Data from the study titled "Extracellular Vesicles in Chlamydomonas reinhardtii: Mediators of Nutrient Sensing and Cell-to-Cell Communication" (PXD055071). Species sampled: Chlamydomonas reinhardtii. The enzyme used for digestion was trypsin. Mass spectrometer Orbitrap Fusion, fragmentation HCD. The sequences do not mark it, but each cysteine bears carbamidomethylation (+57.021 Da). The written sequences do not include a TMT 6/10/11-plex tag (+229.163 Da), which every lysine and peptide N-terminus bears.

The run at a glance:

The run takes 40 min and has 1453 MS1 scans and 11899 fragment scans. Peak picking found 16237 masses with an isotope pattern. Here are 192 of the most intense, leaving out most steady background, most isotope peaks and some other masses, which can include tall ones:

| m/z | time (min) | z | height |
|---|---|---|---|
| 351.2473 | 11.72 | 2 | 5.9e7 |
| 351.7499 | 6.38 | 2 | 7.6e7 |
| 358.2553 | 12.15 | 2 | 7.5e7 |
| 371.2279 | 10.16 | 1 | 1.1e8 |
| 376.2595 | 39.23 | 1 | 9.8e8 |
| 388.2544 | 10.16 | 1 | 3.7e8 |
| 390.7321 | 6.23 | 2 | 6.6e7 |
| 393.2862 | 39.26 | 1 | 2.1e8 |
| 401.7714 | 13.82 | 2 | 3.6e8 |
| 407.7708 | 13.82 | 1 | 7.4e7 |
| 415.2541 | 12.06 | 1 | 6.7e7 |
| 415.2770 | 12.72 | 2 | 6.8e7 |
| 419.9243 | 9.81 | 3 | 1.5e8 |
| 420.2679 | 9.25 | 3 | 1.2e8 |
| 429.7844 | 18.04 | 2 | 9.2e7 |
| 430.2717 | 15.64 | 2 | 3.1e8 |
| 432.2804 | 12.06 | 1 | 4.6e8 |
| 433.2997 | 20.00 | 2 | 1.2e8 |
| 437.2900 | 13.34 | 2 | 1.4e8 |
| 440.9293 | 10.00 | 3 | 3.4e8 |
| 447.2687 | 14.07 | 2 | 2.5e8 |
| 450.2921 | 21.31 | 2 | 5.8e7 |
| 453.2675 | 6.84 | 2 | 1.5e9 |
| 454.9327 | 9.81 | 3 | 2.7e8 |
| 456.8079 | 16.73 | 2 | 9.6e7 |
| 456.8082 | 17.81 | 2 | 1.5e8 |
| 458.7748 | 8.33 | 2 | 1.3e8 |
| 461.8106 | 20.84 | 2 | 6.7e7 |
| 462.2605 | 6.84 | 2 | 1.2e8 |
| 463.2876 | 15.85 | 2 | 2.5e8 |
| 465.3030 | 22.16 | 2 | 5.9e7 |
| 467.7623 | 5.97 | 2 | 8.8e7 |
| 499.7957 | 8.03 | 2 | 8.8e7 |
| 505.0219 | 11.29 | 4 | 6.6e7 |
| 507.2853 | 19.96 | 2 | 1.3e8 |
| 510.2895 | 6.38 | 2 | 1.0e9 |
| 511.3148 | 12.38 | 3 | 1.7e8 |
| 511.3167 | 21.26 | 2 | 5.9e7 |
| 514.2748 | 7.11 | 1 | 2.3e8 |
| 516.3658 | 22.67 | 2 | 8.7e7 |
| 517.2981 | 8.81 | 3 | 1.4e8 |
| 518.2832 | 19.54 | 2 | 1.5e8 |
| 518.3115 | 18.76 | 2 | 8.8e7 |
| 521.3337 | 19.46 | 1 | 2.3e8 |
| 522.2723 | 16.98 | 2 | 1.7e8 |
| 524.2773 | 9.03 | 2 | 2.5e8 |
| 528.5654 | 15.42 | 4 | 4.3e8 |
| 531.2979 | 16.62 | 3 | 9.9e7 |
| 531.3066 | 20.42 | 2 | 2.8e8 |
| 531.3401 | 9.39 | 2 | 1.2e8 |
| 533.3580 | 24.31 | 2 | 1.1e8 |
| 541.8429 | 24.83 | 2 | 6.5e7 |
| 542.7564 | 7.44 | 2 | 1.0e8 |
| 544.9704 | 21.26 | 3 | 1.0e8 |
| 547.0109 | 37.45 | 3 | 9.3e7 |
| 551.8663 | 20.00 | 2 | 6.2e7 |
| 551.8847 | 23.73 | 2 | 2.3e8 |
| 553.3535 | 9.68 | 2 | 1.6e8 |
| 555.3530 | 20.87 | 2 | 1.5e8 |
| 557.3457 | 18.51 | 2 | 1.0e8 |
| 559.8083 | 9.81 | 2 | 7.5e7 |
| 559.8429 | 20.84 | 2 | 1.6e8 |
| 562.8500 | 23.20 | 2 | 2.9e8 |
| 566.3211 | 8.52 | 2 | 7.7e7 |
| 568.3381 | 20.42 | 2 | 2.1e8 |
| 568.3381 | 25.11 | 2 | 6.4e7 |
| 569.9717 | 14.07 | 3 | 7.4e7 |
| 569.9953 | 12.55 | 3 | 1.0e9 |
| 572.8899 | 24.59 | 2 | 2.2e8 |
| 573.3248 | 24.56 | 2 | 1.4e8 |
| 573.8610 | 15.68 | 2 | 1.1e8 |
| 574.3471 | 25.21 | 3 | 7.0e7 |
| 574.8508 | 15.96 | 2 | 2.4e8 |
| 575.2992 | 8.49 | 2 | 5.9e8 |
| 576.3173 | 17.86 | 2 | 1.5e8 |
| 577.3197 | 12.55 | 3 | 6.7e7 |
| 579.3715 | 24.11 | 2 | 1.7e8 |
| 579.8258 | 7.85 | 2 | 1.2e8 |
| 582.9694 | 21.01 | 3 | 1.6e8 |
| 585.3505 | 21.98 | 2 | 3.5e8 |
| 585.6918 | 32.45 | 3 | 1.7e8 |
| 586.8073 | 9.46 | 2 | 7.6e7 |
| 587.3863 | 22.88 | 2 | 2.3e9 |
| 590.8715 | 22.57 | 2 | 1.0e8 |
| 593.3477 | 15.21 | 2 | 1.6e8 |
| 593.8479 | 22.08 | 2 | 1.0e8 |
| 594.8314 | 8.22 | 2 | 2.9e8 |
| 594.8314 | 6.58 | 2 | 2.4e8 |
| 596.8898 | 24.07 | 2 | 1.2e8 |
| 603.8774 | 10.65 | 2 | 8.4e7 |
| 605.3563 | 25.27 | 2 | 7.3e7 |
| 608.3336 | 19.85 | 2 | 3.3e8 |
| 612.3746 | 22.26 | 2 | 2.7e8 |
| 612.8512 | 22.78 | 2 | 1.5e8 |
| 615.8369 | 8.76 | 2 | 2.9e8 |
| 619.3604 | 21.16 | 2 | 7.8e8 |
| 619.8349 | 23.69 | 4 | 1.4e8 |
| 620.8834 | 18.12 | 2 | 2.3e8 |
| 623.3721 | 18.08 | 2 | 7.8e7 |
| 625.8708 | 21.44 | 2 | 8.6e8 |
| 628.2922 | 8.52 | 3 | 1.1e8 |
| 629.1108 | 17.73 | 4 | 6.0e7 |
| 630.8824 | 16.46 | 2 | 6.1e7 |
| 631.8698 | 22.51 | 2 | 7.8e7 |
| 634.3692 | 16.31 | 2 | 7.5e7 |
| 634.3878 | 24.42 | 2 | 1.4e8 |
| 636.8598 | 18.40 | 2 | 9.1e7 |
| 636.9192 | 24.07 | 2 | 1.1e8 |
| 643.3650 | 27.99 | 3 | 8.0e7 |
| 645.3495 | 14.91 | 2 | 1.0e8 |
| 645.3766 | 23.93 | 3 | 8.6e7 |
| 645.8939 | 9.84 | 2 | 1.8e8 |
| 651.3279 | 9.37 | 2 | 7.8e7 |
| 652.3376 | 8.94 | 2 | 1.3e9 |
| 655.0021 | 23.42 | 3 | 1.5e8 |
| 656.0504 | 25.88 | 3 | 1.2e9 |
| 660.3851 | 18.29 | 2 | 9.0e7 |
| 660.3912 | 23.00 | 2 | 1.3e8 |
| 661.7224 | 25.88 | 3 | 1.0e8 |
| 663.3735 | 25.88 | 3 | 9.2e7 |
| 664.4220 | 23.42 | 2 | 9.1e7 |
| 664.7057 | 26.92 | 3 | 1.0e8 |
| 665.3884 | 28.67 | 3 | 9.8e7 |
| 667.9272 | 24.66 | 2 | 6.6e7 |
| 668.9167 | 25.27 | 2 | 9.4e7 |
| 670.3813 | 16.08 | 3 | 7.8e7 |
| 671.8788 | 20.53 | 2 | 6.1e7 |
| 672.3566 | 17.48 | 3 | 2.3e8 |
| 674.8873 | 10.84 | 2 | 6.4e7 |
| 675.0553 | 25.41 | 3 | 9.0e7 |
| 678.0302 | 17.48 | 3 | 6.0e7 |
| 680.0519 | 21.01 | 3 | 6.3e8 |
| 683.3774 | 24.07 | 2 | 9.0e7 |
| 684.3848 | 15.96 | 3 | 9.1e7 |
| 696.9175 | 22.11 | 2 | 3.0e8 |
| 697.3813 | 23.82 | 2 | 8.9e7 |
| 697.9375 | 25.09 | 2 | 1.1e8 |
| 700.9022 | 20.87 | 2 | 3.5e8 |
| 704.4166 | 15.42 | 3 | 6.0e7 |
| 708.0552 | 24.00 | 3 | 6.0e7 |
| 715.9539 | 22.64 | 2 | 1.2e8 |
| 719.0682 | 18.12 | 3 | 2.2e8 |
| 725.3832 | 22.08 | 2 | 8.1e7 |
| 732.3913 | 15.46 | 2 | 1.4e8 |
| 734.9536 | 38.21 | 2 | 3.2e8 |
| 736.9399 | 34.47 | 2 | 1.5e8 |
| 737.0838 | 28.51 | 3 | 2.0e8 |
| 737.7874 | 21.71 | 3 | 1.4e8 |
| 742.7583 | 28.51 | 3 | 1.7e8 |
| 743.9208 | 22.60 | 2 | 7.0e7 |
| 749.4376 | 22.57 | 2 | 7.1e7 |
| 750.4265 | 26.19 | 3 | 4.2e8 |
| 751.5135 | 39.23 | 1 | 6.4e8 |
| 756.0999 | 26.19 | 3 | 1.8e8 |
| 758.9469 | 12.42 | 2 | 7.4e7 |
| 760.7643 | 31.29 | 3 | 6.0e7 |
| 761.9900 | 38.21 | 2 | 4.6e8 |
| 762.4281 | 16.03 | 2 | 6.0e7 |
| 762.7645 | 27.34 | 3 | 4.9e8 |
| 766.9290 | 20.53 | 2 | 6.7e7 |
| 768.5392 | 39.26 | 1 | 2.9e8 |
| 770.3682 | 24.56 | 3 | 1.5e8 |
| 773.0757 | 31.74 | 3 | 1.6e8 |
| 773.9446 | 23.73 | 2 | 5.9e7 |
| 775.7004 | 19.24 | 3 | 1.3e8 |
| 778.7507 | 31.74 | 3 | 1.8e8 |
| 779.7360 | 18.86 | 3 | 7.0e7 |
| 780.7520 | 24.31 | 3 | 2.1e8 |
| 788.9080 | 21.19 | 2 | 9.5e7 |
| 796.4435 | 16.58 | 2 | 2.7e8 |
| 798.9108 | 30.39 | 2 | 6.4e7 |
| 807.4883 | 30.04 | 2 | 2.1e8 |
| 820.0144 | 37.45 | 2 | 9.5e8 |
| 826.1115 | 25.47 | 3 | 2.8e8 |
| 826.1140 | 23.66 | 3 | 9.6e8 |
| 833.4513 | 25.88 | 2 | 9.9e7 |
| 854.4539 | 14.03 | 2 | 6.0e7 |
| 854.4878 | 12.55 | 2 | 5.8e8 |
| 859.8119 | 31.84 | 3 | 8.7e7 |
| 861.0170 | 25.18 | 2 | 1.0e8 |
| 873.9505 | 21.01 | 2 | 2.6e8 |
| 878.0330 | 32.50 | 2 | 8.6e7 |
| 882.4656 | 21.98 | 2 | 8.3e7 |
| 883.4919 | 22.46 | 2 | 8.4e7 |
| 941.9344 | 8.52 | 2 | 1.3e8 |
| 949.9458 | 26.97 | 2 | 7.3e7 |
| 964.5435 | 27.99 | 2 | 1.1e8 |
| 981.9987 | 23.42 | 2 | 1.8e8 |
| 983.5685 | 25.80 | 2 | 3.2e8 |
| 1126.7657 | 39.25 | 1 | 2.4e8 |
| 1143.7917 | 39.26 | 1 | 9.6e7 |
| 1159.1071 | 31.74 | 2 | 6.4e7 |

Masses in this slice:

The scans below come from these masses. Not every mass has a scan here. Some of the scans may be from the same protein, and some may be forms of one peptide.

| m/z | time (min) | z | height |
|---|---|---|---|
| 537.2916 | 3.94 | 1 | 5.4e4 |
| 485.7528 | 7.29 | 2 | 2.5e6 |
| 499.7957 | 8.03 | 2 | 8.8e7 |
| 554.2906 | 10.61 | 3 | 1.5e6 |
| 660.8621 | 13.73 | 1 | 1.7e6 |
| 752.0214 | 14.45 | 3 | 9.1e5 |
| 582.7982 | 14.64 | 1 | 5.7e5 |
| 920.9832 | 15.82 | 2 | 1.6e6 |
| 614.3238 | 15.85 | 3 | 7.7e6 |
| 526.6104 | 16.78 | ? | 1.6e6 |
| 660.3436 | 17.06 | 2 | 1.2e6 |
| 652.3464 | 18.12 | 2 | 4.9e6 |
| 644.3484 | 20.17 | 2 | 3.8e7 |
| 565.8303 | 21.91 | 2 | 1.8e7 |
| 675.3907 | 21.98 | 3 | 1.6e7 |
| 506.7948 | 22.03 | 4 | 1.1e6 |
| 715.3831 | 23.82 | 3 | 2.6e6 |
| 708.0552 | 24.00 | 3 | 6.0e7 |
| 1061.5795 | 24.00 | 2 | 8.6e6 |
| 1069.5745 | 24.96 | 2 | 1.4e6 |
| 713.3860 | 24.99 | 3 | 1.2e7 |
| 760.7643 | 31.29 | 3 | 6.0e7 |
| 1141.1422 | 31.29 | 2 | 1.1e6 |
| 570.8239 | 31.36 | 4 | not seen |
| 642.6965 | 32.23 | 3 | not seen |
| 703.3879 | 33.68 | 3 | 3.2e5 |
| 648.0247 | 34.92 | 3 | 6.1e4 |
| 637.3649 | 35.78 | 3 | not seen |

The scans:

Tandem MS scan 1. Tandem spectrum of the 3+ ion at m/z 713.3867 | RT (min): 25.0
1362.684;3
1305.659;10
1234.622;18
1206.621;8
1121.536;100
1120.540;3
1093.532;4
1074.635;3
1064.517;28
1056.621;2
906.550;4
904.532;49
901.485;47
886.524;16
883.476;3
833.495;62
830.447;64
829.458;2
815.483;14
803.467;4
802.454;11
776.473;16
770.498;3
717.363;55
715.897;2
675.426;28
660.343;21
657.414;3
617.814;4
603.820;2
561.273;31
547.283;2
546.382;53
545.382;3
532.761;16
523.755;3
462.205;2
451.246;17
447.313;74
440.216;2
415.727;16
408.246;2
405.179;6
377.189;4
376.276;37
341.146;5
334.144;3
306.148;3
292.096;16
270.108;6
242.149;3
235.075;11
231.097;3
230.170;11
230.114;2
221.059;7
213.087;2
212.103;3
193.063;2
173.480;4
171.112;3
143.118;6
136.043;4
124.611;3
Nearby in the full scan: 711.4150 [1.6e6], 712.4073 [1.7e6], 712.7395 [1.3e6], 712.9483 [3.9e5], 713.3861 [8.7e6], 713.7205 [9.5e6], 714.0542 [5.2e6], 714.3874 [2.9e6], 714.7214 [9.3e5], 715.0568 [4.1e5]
Putative peptide: ESDVGLAM(diox)GIAGTEVAK (very likely)
From: Calcium-transporting ATPase (CHLRE_02g145100v5, A0A2K3E3U6)
Fragment annotation:
ion	m/z
internal-GL-CO	143.118
internal-GL	171.112
internal-M(diox)G-CO	193.063
internal-AGT-H2O	212.103
internal-TE-H2O	213.087
internal-M(diox)G	221.059
internal-AGT	230.114
whole tag	230.170
internal-TE	231.097
internal-AM(diox)	235.075
internal-GLA	242.149
internal-AM(diox)G	292.096
internal-M(diox)GI	334.144
y1	376.276
internal-GLAM(diox)	405.179
y6-H2O++	408.246
y2	447.313
y3	546.382
b3	561.273
y4-H2O	657.414
b4	660.343
y4	675.426
b5	717.363
y5	776.473
a6	802.454
y6-H2O	815.483
b6	830.447
y6	833.495
b7-H2O	883.476
y7-H2O	886.524
b7	901.485
y7	904.532
y9-H2O	1056.621
b8	1064.517
y9	1074.635
b9	1121.536
a10	1206.621
b10	1234.622
b11	1305.659
b12	1362.684

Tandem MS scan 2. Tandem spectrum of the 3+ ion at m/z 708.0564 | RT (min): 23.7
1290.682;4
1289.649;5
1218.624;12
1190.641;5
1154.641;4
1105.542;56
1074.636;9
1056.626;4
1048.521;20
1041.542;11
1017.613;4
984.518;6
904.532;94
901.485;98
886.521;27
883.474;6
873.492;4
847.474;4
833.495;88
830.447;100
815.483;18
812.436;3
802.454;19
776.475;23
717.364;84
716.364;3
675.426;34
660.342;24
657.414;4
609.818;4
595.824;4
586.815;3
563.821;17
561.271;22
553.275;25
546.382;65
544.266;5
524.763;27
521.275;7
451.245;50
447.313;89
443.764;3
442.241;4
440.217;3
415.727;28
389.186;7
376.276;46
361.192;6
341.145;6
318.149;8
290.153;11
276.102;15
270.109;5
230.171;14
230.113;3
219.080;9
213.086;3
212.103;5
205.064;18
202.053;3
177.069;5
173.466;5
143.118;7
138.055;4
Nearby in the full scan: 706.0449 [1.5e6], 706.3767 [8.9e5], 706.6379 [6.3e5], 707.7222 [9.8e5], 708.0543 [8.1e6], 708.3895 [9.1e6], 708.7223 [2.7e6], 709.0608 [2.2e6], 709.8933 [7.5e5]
Compared with scan 1, this peptide measures about 15.99 Da lighter. Recurring here: scan 1's y1, y2, y3, y4, y5, y6, y7 and y9. Moved by the same mass: that scan's b8 to 1048.521, b9 to 1105.542, b10 to 1218.624.
Putative peptide: ESDVGLAM(ox)GIAGTEVAK (near certain)
From: Calcium-transporting ATPase (CHLRE_02g145100v5, A0A2K3E3U6)
Fragment annotation:
ion	m/z
internal-M(ox)G-CO	177.069
internal-M(ox)G	205.064
internal-AGT-H2O	212.103
internal-AM(ox)	219.080
internal-AGT	230.113
whole tag	230.171
internal-AM(ox)G	276.102
internal-M(ox)GI	318.149
y1	376.276
internal-GLAM(ox)	389.186
y7-H2O++	443.764
y2	447.313
y3	546.382
b3	561.271
y4-H2O	657.414
b4	660.342
y4	675.426
b5	717.364
y5	776.475
a6	802.454
b6-H2O	812.436
y6-H2O	815.483
b6	830.447
y6	833.495
a7	873.492
b7-H2O	883.474
y7-H2O	886.521
b7	901.485
y7	904.532
b8-CH4SO	984.518
y8	1017.613
b9-CH4SO	1041.542
b8	1048.521
y9-H2O	1056.626
y9	1074.636
b9	1105.542
b10	1218.624

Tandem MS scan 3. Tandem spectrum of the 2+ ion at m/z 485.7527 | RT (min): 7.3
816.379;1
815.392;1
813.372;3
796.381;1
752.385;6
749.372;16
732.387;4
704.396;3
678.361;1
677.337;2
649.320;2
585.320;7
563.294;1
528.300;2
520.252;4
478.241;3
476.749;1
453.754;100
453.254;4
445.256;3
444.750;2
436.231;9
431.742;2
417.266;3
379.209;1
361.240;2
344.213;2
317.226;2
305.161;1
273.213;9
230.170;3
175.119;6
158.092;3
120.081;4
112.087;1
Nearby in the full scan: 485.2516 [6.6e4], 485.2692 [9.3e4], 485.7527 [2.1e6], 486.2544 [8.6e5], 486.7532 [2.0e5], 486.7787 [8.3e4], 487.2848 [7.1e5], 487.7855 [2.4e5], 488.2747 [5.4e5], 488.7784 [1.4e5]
Putative peptide: no confident match

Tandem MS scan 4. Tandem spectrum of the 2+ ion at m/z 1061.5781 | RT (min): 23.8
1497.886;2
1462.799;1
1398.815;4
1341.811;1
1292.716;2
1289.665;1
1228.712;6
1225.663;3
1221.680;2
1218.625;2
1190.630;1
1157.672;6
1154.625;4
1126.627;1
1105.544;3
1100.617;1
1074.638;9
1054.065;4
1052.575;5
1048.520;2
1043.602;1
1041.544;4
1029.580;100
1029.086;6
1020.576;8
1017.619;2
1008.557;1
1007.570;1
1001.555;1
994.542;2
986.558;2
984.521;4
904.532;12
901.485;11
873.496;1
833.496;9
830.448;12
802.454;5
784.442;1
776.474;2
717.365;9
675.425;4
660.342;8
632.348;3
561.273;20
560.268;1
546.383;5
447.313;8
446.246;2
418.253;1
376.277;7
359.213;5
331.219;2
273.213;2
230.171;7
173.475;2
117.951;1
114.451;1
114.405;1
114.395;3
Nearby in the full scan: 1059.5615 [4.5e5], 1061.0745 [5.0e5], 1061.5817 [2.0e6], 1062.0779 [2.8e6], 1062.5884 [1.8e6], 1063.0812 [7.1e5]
The same neutral mass as scan 2, at another charge and at about the same time. Shared peaks include that scan's y2, y3, y4, y5, y6, y7, y8 and y9.
Putative peptide: ESDVGLAM(ox)GIAGTEVAK (near certain)
From: Calcium-transporting ATPase (CHLRE_02g145100v5, A0A2K3E3U6)
Fragment annotation:
ion	m/z
whole tag	230.171
a1	331.219
b1	359.213
y1	376.277
a2	418.253
b2	446.246
y2	447.313
y3	546.383
b3	561.273
a4	632.348
b4	660.342
y4	675.425
b5	717.365
y5	776.474
a6	802.454
b6	830.448
y6	833.496
a7	873.496
b7	901.485
y7	904.532
b8-CH4SO	984.521
y8	1017.619
p-CH4SO++	1029.580
b9-CH4SO	1041.544
b8	1048.520
p-H2O++	1052.575
y9	1074.638
b9	1105.544
b10-CH4SO	1154.625
y10-CH4SO	1157.672
a10	1190.630
b10	1218.625
y10	1221.680
b11-CH4SO	1225.663
y11-CH4SO	1228.712
b11	1289.665
y11	1292.716
y13-CH4SO	1398.815
y14-CH4SO	1497.886

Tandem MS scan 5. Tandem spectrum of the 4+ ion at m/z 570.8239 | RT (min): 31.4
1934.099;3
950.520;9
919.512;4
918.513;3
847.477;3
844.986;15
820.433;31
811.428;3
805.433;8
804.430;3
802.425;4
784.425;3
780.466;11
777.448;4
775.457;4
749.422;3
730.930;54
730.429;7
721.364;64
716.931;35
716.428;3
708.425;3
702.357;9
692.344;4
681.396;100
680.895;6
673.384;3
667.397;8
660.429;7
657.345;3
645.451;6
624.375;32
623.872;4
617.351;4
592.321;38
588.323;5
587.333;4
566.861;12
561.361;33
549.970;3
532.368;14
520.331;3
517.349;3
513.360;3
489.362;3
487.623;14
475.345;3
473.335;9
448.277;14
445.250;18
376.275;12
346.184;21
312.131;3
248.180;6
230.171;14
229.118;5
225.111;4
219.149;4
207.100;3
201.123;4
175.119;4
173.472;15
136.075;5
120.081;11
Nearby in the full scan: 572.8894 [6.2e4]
Putative peptide: AFLVDKDNVVEFVGNR (near certain)
From: Calcium-transporting ATPase (CHLRE_02g145100v5, A0A2K3E3U6)
Fragment annotation:
ion	m/z
imm F	120.081
y1	175.119
internal-VE-CO	201.123
internal-VE	229.118
whole tag	230.171
y3	346.184
y4	445.250
b2	448.277
b3	561.361
b6++	566.861
internal-KDN	587.333
internal-DKD	588.323
y5	592.321
b7++	624.375
b4	660.429
b8++	681.396
y6	721.364
b9++	730.930
b5	775.457
b10++	780.466
y7-H2O	802.425
y7	820.433
b11++	844.986
b12++	918.513
Probable co-eluting peptide: TANTIYGIIGVK [z=3] - y1 376.275, y2 475.345, y3 532.368, b4 617.351, y4 645.451, b5 730.429, b7 950.520

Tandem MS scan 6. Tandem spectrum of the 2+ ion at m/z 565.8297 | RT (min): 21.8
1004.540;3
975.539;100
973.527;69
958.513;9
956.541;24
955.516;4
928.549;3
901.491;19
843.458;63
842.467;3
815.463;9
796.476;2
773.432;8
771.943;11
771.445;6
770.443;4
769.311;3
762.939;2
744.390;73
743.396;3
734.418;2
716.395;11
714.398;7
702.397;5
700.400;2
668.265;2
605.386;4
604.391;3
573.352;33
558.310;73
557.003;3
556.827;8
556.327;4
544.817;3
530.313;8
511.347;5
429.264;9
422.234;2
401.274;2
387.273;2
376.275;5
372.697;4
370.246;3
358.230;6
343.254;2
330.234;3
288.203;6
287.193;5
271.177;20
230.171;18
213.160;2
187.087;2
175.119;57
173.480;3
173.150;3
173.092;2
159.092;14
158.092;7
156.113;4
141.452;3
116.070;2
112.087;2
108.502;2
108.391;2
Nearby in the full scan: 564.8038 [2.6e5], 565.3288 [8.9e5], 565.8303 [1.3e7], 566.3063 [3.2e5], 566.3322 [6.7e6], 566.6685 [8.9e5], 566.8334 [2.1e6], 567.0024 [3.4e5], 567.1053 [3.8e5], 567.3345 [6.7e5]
Putative peptide: GAAEWVLR (near certain)
From: Calcium-transporting ATPase (CHLRE_02g145100v5, A0A2K3E3U6)
Fragment annotation:
ion	m/z
imm R-NH3	112.087
y1-NH3	158.092
imm W	159.092
y1	175.119
internal-VL	213.160
whole tag	230.171
y2-NH3	271.177
b1	287.193
y2	288.203
a2	330.234
b2	358.230
y3-NH3	370.246
y3	387.273
a3	401.274
b3	429.264
a4	530.313
y4-NH3	556.327
p-H2O++	556.827
b4	558.310
y4	573.352
y5	702.397
a5	716.395
b5	744.390
y6	773.432
a6	815.463
b6	843.458
a7	928.549
b7	956.541

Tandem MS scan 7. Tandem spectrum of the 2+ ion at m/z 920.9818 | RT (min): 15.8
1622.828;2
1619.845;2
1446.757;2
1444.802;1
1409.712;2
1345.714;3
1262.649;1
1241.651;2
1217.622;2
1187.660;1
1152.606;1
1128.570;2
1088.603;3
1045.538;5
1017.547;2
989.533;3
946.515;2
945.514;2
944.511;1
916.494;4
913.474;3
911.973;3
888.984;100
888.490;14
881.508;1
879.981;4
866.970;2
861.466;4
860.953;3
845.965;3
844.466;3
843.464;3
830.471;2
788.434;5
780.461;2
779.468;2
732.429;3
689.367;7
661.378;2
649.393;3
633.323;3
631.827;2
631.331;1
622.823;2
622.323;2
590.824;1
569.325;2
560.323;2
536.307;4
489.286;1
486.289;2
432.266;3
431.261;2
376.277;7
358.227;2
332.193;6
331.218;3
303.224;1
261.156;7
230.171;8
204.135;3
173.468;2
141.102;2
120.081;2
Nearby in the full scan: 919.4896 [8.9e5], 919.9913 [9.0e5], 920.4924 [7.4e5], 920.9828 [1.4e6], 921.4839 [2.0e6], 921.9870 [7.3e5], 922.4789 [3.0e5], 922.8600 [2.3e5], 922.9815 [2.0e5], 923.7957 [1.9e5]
Putative peptide: TTGAEVQEM(ox)ICK (near certain)
From: Small ribosomal subunit protein uS15 N-terminal domain-containing protein (CHLRE_07g331900v5, A8IGY1)
Fragment annotation:
ion	m/z
whole tag	230.171
a1	303.224
b1	331.218
y1	376.277
b2	432.266
b3	489.286
y2	536.307
b4	560.323
y3	649.393
b5	689.367
y4-CH4SO	732.429
b6	788.434
y5-CH4SO	861.466
p-CH4SO++	888.984
p-H2O++	911.973
b7	916.494
y6-CH4SO	989.533
a8	1017.547
b8	1045.538
y7-CH4SO	1088.603
b9-CH4SO	1128.570
y7	1152.606
b10-CH4SO	1241.651
y10	1409.712

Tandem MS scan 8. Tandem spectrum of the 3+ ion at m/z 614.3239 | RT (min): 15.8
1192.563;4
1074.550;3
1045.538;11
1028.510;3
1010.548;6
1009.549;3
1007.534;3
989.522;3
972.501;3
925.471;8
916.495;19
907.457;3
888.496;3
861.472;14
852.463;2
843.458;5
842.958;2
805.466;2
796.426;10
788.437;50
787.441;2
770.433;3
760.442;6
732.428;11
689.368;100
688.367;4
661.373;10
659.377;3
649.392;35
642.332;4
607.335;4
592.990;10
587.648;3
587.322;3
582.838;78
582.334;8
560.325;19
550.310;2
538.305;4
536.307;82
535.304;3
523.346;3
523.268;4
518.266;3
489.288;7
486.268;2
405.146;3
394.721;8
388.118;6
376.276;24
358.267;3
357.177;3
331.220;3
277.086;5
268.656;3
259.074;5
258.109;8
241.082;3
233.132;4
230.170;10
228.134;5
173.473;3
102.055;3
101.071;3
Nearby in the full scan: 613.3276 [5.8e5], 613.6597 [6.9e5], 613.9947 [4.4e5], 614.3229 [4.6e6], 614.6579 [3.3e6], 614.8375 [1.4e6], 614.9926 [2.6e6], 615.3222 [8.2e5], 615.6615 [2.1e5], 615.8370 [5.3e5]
The same neutral mass as scan 7, in a different charge state and at about the same time. Shared peaks include scan 7's b4, b5, b6, b7, b8, y1, y2 and y3.
Putative peptide: TTGAEVQEM(ox)ICK (near certain)
From: Small ribosomal subunit protein uS15 N-terminal domain-containing protein (CHLRE_07g331900v5, A8IGY1)
Fragment annotation:
ion	m/z
imm Q	101.071
imm E	102.055
internal-VQ	228.134
whole tag	230.170
internal-QE	258.109
internal-EM(ox)-H2O	259.074
y2++	268.656
internal-EM(ox)	277.086
b1	331.220
internal-EVQ	357.177
y1-H2O	358.267
y1	376.276
internal-QEM(ox)	405.146
b3	489.288
y6-H2O++	518.266
y2	536.307
b4	560.325
p-CH4SO+++	592.990
y3	649.392
a5	661.373
b5	689.368
y4-CH4SO	732.428
a6	760.442
b6-H2O	770.433
b6	788.437
y4	796.426
y5-CH4SO	861.472
a7	888.496
y5-H2O	907.457
b7	916.495
y5	925.471
b8-NH3	1028.510
b8	1045.538
b9	1192.563

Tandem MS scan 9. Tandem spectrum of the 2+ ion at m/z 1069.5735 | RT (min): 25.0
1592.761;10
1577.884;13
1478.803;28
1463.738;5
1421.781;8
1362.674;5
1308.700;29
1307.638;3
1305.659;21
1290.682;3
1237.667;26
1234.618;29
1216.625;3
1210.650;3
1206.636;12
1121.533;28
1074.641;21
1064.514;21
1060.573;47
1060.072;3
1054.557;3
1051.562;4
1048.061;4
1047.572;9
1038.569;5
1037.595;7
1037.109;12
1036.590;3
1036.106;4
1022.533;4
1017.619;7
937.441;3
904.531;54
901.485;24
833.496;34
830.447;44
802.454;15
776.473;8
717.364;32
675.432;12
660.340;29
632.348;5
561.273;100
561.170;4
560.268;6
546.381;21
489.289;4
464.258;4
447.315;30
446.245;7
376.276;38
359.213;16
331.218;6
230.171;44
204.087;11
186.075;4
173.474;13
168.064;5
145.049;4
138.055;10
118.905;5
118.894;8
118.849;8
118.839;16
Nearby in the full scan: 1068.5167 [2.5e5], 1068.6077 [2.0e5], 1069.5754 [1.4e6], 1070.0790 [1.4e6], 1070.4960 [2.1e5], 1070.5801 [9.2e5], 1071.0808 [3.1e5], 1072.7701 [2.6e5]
Same neutral mass as scan 1, at another charge and at about the same time. The peaks in common include that scan's y1, y2, y3, y4, y5, y6, y7 and y9.
Putative peptide: ESDVGLAM(diox)GIAGTEVAK (very likely)
From: Calcium-transporting ATPase (CHLRE_02g145100v5, A0A2K3E3U6)
Fragment annotation:
ion	m/z
whole tag	230.171
a1	331.218
b1	359.213
y1	376.276
b2	446.245
y2	447.315
y3	546.381
b3	561.273
a4	632.348
b4	660.340
y4	675.432
b5	717.364
y5	776.473
a6	802.454
b6	830.447
y6	833.496
b7	901.485
y7	904.531
y8	1017.619
p-H2O++	1060.573
b8	1064.514
y9	1074.641
b9	1121.533
b10-H2O	1216.625
b10	1234.618
y10	1237.667
y11-H2O	1290.682
b11	1305.659
y11	1308.700
b12	1362.674
y12	1421.781
b13	1463.738
y13	1478.803
y14	1577.884
b14	1592.761

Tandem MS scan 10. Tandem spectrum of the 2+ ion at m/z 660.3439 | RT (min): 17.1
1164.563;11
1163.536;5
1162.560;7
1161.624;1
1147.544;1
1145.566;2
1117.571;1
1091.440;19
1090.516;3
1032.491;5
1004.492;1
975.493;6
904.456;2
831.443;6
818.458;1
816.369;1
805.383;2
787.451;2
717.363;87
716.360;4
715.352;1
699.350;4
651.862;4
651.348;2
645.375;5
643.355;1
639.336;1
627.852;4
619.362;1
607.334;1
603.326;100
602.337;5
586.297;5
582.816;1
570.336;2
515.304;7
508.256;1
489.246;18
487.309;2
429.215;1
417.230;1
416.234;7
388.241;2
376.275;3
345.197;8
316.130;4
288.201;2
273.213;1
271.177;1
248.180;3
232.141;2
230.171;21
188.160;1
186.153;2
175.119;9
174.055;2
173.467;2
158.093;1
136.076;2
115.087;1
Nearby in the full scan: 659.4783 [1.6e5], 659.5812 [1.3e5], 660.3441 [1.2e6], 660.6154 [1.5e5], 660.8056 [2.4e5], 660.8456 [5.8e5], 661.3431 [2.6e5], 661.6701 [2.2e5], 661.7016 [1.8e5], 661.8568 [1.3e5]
Putative peptide: DAVSDPW(diox)IR (very likely)
From: Calcium-transporting ATPase (CHLRE_02g145100v5, A0A2K3E3U6)
Fragment annotation:
ion	m/z
y1-NH3	158.093
y1	175.119
whole tag	230.171
y2-NH3	271.177
y2	288.201
internal-PW(diox)	316.130
b1	345.197
a2	388.241
b2	416.234
internal-PW(diox)I	429.215
a3	487.309
y3-NH3	489.246
b3	515.304
y4-NH3	586.297
b4	602.337
y4	603.326
p-H2O++	651.348
b5-H2O	699.350
b5	717.363
y6	805.383
y7	904.456
y8	975.493
a7	1004.492
b7	1032.491
a8	1117.571
b8	1145.566

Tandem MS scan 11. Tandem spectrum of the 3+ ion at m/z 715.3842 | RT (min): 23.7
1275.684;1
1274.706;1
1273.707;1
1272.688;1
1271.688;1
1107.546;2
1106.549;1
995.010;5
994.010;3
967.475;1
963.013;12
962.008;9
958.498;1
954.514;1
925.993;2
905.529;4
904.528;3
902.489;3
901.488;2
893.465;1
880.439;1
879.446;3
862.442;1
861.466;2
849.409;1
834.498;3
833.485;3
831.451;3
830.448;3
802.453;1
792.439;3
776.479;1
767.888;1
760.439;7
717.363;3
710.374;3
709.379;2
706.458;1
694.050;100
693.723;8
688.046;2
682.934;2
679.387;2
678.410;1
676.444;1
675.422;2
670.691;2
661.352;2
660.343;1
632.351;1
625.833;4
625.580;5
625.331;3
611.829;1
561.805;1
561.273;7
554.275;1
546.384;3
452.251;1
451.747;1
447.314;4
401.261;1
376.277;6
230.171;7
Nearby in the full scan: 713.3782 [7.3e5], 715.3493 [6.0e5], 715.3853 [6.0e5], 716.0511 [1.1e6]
Putative peptide: no reliable match

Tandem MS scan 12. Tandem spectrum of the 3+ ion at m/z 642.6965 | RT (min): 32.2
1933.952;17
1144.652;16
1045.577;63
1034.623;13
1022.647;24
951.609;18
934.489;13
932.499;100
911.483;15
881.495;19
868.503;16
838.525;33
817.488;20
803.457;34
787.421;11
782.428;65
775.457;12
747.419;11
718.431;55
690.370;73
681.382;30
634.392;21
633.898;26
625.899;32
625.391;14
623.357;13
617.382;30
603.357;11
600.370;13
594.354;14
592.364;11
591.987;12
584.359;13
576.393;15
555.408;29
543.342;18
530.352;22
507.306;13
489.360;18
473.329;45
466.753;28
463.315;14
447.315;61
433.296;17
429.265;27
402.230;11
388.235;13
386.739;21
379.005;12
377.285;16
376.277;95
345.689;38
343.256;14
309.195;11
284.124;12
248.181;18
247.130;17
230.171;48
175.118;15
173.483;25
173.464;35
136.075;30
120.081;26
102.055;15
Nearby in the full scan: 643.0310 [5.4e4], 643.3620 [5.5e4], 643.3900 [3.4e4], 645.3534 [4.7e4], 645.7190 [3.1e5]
Putative peptide: LAEM(ox)IELVTSM(ox)AK (near certain)
From: Calcium-transporting ATPase (CHLRE_02g145100v5, A0A2K3E3U6)
Fragment annotation:
ion	m/z
imm E	102.055
whole tag	230.171
b1	343.256
y1	376.277
y2	447.315
y3-CH4SO	530.352
y3	594.354
y4-CH4SO	617.382
y4	681.382
b4	690.370
y5-CH4SO	718.431
a5	775.457
y5	782.428
b5	803.457
b6-CH4SO	868.503
y6	881.495
b6	932.499
b7	1045.577
b8	1144.652

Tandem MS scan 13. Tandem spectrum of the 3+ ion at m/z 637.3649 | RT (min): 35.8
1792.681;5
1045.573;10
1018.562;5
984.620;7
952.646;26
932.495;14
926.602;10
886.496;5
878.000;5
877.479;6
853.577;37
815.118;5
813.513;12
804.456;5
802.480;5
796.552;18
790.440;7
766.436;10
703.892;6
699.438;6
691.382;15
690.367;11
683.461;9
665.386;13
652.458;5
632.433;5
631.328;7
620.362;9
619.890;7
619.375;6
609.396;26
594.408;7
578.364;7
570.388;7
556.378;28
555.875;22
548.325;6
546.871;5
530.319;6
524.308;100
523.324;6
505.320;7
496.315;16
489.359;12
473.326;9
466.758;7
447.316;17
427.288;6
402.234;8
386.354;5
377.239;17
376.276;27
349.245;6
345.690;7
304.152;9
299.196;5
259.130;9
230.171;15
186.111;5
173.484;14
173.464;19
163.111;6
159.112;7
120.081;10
Relative to scan 12, the neutral mass is about 15.99 Da lighter. Shared peaks include that scan's b4, b6, b7, y1 and y2. Shifted by that mass: that scan's y3 to 578.364, y4 to 665.386, y5 to 766.436.
Putative peptide: LAEM(ox)IELVTSMAK (very likely)
From: Calcium-transporting ATPase (CHLRE_02g145100v5, A0A2K3E3U6)
Fragment annotation:
ion	m/z
whole tag	230.171
y1	376.276
y2	447.316
y3	578.364
y4	665.386
b4	690.367
y5	766.436
b6	932.495
b7	1045.573

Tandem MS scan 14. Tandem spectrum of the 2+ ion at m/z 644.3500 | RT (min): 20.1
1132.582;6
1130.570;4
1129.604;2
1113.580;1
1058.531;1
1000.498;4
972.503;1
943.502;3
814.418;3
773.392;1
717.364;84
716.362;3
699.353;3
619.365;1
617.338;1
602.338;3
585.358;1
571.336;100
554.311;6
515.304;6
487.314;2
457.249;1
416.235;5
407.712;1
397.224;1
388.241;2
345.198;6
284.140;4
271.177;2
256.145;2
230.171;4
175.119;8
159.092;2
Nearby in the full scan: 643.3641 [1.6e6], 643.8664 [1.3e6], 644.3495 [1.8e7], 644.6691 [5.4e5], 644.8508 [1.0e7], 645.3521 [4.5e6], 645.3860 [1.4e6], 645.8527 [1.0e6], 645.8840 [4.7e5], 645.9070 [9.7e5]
Relative to scan 10, this peptide measures about 31.99 Da lighter. Shared peaks include that scan's b1, b2, b3, b4, b5 and y1. Shifted by that mass: that scan's b7 to 1000.498, b8 to 1113.580, y4 to 571.336, y6 to 773.392, y8 to 943.502.
Putative peptide: DAVSDPWIR (near certain)
From: Calcium-transporting ATPase (CHLRE_02g145100v5, A0A2K3E3U6)
Fragment annotation:
ion	m/z
imm W	159.092
y1	175.119
whole tag	230.171
internal-PW-CO	256.145
y2-NH3	271.177
internal-PW	284.140
b1	345.198
a2	388.241
internal-PWI	397.224
b2	416.235
a3	487.314
b3	515.304
y4-NH3	554.311
y4	571.336
b4	602.338
b5-H2O	699.353
b5	717.364
y6	773.392
b6	814.418
y8	943.502
a7	972.503
b7	1000.498
b8	1113.580

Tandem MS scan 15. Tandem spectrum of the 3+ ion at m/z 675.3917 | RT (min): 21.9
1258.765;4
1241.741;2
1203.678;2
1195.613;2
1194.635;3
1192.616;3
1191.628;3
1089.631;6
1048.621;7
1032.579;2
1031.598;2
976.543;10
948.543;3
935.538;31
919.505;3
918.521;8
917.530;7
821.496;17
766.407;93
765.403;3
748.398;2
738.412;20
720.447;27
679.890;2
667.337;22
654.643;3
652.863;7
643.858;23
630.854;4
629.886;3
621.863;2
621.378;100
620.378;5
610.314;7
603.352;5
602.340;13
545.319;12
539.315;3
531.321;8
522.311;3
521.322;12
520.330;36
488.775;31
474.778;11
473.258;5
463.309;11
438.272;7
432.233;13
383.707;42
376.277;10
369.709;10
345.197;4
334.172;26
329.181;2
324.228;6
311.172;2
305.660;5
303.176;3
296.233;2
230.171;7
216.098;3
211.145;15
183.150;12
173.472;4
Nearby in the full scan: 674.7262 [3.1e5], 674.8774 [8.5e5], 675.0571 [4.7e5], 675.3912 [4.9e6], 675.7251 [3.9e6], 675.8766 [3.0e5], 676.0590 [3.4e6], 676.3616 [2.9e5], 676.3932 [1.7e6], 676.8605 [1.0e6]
Putative peptide: DQHGVPLINTVTGSK (near certain)
From: Small ribosomal subunit protein uS15 N-terminal domain-containing protein (CHLRE_07g331900v5, A8IGY1)
Fragment annotation:
ion	m/z
internal-PL-CO	183.150
internal-PL	211.145
internal-NT	216.098
whole tag	230.171
b3++	305.660
internal-INT-H2O	311.172
internal-PLI	324.228
internal-INT	329.181
b4++	334.172
b1	345.197
y1	376.277
b5++	383.707
b6++	432.233
internal-PLIN	438.272
y2	463.309
b2	473.258
b7++	488.775
y3	520.330
b8++	545.319
b9++	602.340
b3	610.314
y4	621.378
y10++	629.886
b10-H2O++	643.858
b10++	652.863
b4	667.337
y5	720.447
a5	738.412
b5-H2O	748.398
b5	766.407
y6	821.496
y7-H2O	917.530
y7	935.538
a7	948.543
b7	976.543
y8-NH3	1031.598
y8	1048.621
b8	1089.631
b9	1203.678
y10-NH3	1241.741
y10	1258.765

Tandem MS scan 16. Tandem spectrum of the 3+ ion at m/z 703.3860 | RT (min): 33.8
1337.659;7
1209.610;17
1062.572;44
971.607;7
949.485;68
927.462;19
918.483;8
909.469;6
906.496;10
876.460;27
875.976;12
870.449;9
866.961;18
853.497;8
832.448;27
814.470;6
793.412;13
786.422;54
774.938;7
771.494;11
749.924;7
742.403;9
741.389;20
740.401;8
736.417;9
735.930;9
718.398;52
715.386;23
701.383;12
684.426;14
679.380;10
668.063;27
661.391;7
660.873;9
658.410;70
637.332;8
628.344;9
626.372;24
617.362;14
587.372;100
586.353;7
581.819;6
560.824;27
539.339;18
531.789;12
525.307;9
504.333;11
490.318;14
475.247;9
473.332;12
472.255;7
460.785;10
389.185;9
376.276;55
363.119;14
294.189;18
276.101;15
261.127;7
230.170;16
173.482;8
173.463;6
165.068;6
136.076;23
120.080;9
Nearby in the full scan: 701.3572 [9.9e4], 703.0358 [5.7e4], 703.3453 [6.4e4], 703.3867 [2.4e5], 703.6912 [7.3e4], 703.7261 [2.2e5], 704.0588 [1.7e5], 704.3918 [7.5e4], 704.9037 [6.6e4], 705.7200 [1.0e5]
Putative peptide: NELEAYLM(ox)QIAPNK (near certain)
From: Nucleotide-diphospho-sugar transferase domain-containing protein (CHLRE_06g288500v5, A8J2E5)
Fragment annotation:
ion	m/z
imm Y	136.076
whole tag	230.170
internal-LM(ox)	261.127
internal-M(ox)Q	276.101
y3++	294.189
y1	376.276
internal-LM(ox)Q	389.185
y2	490.318
y3	587.372
y4	658.410
b4	715.386
y5	771.494
b5	786.422
b6	949.485
b7	1062.572
b8	1209.610
b9	1337.659

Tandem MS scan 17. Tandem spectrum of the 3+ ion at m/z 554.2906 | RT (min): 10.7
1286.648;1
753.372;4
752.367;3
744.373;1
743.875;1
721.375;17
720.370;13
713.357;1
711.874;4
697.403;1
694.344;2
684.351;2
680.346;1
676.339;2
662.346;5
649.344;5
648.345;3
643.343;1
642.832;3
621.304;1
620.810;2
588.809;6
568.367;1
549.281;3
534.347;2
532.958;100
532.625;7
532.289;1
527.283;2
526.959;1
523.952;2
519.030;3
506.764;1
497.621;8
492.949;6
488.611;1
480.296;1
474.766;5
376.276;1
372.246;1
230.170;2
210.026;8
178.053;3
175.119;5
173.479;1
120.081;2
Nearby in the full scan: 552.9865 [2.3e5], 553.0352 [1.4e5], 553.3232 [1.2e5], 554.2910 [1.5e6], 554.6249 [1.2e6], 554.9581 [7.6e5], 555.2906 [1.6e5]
Putative peptide: M(ox)M(diox)KDNNFVR (toss-up)
From: Calcium-transporting ATPase (CHLRE_02g145100v5, A0A2K3E3U6), if the peptide is right
Fragment annotation:
ion	m/z
imm F	120.081
y1	175.119
whole tag	230.170
b4++	506.764
p-CH4SO+++	532.958
b6++	620.810
y8++	642.832
y5	649.344
b7++	694.344
b8++	743.875
b8++ isotope	744.373

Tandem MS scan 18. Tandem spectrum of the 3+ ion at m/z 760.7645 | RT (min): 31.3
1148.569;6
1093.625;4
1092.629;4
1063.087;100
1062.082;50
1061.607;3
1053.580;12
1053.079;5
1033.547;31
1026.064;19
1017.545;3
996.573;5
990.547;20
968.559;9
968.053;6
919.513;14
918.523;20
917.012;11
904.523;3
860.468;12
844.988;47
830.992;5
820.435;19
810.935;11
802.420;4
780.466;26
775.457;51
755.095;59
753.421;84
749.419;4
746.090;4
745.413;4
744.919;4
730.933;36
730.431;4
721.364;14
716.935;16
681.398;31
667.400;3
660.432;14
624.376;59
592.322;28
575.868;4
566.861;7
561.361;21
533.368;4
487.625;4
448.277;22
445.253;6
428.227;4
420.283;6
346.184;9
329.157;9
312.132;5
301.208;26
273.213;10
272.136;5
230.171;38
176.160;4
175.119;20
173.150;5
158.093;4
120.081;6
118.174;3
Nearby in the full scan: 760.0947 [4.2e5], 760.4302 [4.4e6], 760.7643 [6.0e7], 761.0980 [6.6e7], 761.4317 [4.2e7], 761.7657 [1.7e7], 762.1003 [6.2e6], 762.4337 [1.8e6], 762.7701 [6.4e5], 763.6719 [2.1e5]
The same neutral mass as scan 5, in a different charge state and at about the same time. Recurring here: scan 5's b11++, b12++, y1, y3, y4, y5, y6 and y7.
Putative peptide: AFLVDKDNVVEFVGNR (near certain)
From: Calcium-transporting ATPase (CHLRE_02g145100v5, A0A2K3E3U6)
Fragment annotation:
ion	m/z
imm F	120.081
y1-NH3	158.093
y1	175.119
whole tag	230.171
y2-NH3	272.136
a1	273.213
b1	301.208
y3-NH3	329.157
y3	346.184
a2	420.283
y4-NH3	428.227
y4	445.253
b2	448.277
a3	533.368
b3	561.361
b6++	566.861
y5	592.322
b7++	624.376
b4	660.432
b8++	681.398
y6	721.364
b9++	730.933
y11++	753.421
p-NH3+++	755.095
b5	775.457
b10++	780.466
y7-H2O	802.420
y12++	810.935
y7	820.435
b11++	844.988
y13++	860.468
y14++	917.012
b12++	918.523
b13++	968.053
b13++ isotope	968.559
y15++	990.547
b14++	996.573
y9	1033.547
b15++	1053.580
y10	1148.569

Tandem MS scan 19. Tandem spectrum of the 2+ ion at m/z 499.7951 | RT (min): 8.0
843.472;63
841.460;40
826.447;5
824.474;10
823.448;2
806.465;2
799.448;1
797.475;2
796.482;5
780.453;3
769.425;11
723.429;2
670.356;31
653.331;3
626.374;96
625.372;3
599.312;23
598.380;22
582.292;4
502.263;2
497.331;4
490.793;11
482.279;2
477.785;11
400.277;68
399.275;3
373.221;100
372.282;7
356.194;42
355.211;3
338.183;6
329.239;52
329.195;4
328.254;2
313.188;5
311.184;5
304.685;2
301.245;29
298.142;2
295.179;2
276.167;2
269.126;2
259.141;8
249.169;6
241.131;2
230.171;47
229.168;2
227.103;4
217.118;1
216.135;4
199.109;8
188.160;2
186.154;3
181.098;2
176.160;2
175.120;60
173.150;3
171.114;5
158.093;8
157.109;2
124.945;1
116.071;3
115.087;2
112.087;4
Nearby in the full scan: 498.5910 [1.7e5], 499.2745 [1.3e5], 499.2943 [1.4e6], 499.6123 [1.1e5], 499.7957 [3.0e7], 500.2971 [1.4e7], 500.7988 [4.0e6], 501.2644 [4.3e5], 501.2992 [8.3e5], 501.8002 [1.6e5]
Putative peptide: VAPEPTR (near certain)
From: Calcium-transporting ATPase (CHLRE_02g145100v5, A0A2K3E3U6)
Fragment annotation:
ion	m/z
imm R-NH3	112.087
y1-H2O	157.109
y1-NH3	158.093
internal-PT-CO	171.114
y1	175.120
internal-PT-H2O	181.098
internal-PT	199.109
internal-PE	227.103
whole tag	230.171
y2-NH3	259.141
y2	276.167
internal-APE	298.142
a1	301.245
b1	329.239
y3-H2O	355.211
y3-NH3	356.194
a2	372.282
y3	373.221
b2	400.277
p-H2O++	490.793
b3	497.331
y4	502.263
y5-NH3	582.292
a4	598.380
y5	599.312
b4	626.374
y6-NH3	653.331
y6	670.356
b5	723.429
a6	796.482
b6-H2O	806.465
b6	824.474

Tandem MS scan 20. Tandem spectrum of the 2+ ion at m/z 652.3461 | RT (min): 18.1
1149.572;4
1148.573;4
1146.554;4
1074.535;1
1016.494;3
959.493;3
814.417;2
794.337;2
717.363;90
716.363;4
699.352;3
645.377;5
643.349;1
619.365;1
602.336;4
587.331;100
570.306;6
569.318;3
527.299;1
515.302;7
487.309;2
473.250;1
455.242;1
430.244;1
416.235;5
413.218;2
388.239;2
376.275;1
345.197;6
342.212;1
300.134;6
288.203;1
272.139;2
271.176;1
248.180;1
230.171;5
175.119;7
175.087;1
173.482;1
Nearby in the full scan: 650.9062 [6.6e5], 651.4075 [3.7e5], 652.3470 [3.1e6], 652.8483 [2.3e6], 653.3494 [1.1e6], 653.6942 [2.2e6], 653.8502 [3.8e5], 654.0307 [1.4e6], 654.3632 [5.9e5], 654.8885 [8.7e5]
Compared with scan 14, the neutral mass is about 15.99 Da heavier. The peaks in common include scan 14's b1, b2, b3, b4, b5, b6 and y1. Shifted by that mass: scan 14's b7 to 1016.494, y4 to 587.331, y8 to 959.493.
Putative peptide: DAVSDPW(ox)IR (very likely)
From: Calcium-transporting ATPase (CHLRE_02g145100v5, A0A2K3E3U6)
Fragment annotation:
ion	m/z
y1	175.119
whole tag	230.171
y2-NH3	271.176
internal-PW(ox)-CO	272.139
y2	288.203
internal-PW(ox)	300.134
b1	345.197
a2	388.239
internal-PW(ox)I	413.218
b2	416.235
y3-NH3	473.250
a3	487.309
b3	515.302
y4-H2O	569.318
y4-NH3	570.306
y4	587.331
b4	602.336
b5-H2O	699.352
b5	717.363
b6	814.417
y8	959.493
b7	1016.494

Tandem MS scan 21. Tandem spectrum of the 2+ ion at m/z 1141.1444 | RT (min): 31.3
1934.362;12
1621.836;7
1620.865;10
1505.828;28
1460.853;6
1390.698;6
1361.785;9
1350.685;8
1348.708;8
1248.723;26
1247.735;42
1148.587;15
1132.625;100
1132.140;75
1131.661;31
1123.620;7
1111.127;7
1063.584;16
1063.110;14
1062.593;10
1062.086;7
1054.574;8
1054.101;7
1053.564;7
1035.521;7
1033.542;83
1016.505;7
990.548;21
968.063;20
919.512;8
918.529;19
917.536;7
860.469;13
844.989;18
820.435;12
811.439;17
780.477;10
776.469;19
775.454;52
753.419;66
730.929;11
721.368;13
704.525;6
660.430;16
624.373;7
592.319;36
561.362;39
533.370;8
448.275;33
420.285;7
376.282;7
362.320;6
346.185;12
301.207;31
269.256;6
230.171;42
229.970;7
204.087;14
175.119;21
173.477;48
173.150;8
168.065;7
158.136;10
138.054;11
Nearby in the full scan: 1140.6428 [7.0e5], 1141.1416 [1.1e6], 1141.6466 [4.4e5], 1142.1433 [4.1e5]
Putative peptide: AFLVDKDNVVEFVGNR picked at isotope +1 (near certain)
From: Calcium-transporting ATPase (CHLRE_02g145100v5, A0A2K3E3U6)
Fragment annotation:
ion	m/z
y1	175.119
whole tag	230.171
b1	301.207
y3	346.185
a2	420.285
b2	448.275
a3	533.370
b3	561.362
y5	592.319
b4	660.430
y6	721.368
b9++	730.929
y11++	753.419
b5	775.454
b10++	780.477
y7	820.435
b11++	844.989
y13++	860.469
b12++	918.529
y8	919.512
b13++	968.063
y15++	990.548
y9-NH3	1016.505
y9	1033.542
p-NH3++	1132.140
y10	1148.587
b7	1247.735
b8	1361.785
b9	1460.853
y11	1505.828
y12	1620.865

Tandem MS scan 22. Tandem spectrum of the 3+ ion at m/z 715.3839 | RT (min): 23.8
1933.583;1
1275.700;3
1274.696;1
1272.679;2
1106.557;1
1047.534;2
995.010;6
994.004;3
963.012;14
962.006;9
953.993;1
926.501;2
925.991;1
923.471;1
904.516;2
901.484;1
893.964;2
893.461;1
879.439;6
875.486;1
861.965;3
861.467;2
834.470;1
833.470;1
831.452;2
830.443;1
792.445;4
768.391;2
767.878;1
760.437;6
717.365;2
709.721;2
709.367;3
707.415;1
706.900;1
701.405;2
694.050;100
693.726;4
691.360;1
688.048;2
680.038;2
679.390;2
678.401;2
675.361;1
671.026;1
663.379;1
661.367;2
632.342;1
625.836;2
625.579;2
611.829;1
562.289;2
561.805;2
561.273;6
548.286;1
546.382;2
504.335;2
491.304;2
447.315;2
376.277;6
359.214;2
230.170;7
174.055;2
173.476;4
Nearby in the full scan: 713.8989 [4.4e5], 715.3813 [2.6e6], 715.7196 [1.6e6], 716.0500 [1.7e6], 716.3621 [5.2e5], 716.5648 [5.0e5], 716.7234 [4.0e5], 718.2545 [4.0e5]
Putative peptide: ESDVGLAM(ox)GIAGTEVAK with a sodium ion in place of a proton (+21.982 Da) (unlocalised) (toss-up)
From: Calcium-transporting ATPase (CHLRE_02g145100v5, A0A2K3E3U6), if the peptide is right
Fragment annotation:
ion	m/z
whole tag	230.170
b1	359.214
y1	376.277
y2	447.315
y3	546.382
b3	561.273
y4-H2O	679.390
p-CH4SO+++	694.050
b5	717.365
y14-CH4SO++	760.437
y14++	792.445
b6	830.443
y16-CH4SO++	861.467
y16-CH4SO++ isotope	861.965
y16++	893.461
y16++ isotope	893.964
b7	901.484

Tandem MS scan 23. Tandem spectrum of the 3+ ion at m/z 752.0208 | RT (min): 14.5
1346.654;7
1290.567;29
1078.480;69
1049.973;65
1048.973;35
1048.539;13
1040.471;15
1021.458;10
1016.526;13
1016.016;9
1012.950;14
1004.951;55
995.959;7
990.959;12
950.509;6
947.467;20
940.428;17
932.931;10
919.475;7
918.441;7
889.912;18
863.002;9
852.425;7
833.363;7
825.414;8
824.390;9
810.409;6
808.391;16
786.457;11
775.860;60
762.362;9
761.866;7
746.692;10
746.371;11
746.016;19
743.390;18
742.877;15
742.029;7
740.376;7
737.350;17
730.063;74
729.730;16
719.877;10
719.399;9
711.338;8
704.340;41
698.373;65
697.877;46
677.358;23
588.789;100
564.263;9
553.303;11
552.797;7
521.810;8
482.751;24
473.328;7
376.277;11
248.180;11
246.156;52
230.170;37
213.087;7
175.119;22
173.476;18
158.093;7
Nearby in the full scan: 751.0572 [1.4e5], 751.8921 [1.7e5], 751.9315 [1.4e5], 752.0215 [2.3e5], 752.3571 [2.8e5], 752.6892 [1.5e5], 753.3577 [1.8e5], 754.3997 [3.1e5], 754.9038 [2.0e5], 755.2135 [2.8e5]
Putative peptide: CSSLMRPDGSTEPMTEAR (near certain)
From: Calcium-transporting ATPase (CHLRE_02g145100v5, A0A2K3E3U6)
Fragment annotation:
ion	m/z
y1-NH3	158.093
y1	175.119
internal-PD	213.087
whole tag	230.170
y2	246.156
b6++	482.751
b3	564.263
b8++	588.789
b4	677.358
y6	704.340
b11++	711.338
p-H2O+++	746.016
b12++	775.860
b5	808.391
b13++	824.390
b14++	889.912
y17++	932.931
b15++	940.428
b6-NH3	947.467
b16-H2O++	995.959
b16++	1004.951
y9	1021.458
b17++	1040.471
y10	1078.480
y12	1290.567

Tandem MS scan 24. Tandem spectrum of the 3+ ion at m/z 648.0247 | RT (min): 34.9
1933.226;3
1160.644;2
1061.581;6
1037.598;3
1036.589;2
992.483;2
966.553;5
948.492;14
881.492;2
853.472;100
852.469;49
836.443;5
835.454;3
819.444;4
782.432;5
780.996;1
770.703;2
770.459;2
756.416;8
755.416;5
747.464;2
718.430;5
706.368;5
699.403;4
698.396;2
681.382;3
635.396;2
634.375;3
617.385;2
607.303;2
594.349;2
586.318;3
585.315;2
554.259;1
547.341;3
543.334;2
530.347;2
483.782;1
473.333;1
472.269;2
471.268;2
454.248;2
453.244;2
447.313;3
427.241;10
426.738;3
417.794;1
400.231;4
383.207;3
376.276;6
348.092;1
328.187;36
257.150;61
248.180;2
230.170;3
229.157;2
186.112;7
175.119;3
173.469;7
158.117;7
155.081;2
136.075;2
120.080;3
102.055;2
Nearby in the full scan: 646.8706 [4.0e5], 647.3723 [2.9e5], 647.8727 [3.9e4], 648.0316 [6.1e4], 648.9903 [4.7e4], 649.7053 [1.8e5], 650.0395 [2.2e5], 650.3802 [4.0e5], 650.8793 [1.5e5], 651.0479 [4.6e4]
Putative peptide: LAEM(diox)IELVTSM(ox)AK (toss-up)
From: Calcium-transporting ATPase (CHLRE_02g145100v5, A0A2K3E3U6), if the peptide is right
Fragment annotation:
ion	m/z
imm E	102.055
whole tag	230.170
y1	376.276
y5-NH3++	383.207
y2	447.313
y3-CH4SO	530.347
b3	543.334
y3	594.349
y4-CH4SO	617.385
y4	681.382
b4	706.368
y5-CH4SO	718.430
y5	782.432
b5	819.444
y6	881.492
b6	948.492
b7	1061.581
b8	1160.644

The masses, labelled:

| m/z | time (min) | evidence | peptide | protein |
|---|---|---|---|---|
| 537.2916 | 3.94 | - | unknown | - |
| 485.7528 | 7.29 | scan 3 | unknown | - |
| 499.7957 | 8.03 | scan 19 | VAPEPTR | Calcium-transporting ATPase (A0A2K3E3U6) |
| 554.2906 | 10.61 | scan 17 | M(ox)M(diox)KDNNFVR (only a guess) | Calcium-transporting ATPase (A0A2K3E3U6), if the peptide is right |
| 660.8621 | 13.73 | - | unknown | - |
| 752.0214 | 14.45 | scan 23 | CSSLMRPDGSTEPMTEAR | Calcium-transporting ATPase (A0A2K3E3U6) |
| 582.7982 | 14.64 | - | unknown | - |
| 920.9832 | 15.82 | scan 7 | TTGAEVQEM(ox)ICK | Small ribosomal subunit protein uS15 N-terminal domain-containing protein (A8IGY1) |
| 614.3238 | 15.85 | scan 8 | TTGAEVQEM(ox)ICK | Small ribosomal subunit protein uS15 N-terminal domain-containing protein (A8IGY1) |
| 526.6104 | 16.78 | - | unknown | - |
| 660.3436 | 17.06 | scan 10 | DAVSDPW(diox)IR | Calcium-transporting ATPase (A0A2K3E3U6) |
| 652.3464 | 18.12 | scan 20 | DAVSDPW(ox)IR | Calcium-transporting ATPase (A0A2K3E3U6) |
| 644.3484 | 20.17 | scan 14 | DAVSDPWIR | Calcium-transporting ATPase (A0A2K3E3U6) |
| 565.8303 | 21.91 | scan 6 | GAAEWVLR | Calcium-transporting ATPase (A0A2K3E3U6) |
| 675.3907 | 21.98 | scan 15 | DQHGVPLINTVTGSK | Small ribosomal subunit protein uS15 N-terminal domain-containing protein (A8IGY1) |
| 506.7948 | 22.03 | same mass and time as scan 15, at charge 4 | DQHGVPLINTVTGSK | Small ribosomal subunit protein uS15 N-terminal domain-containing protein (A8IGY1) |
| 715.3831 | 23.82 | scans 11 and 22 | ESDVGLAM(ox)GIAGTEVAK + a sodium ion in place of a proton (+21.982 Da) (site open) (only a guess) | Calcium-transporting ATPase (A0A2K3E3U6), if the peptide is right |
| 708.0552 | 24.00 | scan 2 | ESDVGLAM(ox)GIAGTEVAK | Calcium-transporting ATPase (A0A2K3E3U6) |
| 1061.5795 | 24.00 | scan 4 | ESDVGLAM(ox)GIAGTEVAK | Calcium-transporting ATPase (A0A2K3E3U6) |
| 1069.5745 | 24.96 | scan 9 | ESDVGLAM(diox)GIAGTEVAK | Calcium-transporting ATPase (A0A2K3E3U6) |
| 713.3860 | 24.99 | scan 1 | ESDVGLAM(diox)GIAGTEVAK | Calcium-transporting ATPase (A0A2K3E3U6) |
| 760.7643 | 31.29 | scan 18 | AFLVDKDNVVEFVGNR | Calcium-transporting ATPase (A0A2K3E3U6) |
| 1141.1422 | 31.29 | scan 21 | AFLVDKDNVVEFVGNR picked at isotope +1 | Calcium-transporting ATPase (A0A2K3E3U6) |
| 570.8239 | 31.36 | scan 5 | AFLVDKDNVVEFVGNR | Calcium-transporting ATPase (A0A2K3E3U6) |
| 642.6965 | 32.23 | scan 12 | LAEM(ox)IELVTSM(ox)AK | Calcium-transporting ATPase (A0A2K3E3U6) |
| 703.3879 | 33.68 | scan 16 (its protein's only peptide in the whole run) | NELEAYLM(ox)QIAPNK | Nucleotide-diphospho-sugar transferase domain-containing protein (A8J2E5) (rests on one peptide) |
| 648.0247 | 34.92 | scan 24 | LAEM(diox)IELVTSM(ox)AK (only a guess) | Calcium-transporting ATPase (A0A2K3E3U6), if the peptide is right |
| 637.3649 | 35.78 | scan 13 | LAEM(ox)IELVTSMAK | Calcium-transporting ATPase (A0A2K3E3U6) |

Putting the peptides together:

- Scans 1, 2, 4, 5, 6, 9, 10, 12, 13, 14, 18, 19, 20, 21 and 23: 7 peptides of Calcium-transporting ATPase (CHLRE_02g145100v5, A0A2K3E3U6). These scans cover residues 225-233, 428-443, 501-508, 510-540, 693-709 and 1158-1164 of its 1184 residues. Scans 17, 22 and 24 may belong here too.
- Scans 7, 8 and 15: 2 peptides of Small ribosomal subunit protein uS15 N-terminal domain-containing protein (CHLRE_07g331900v5, A8IGY1). These scans cover residues 28-39 and 56-70 of its 151 residues.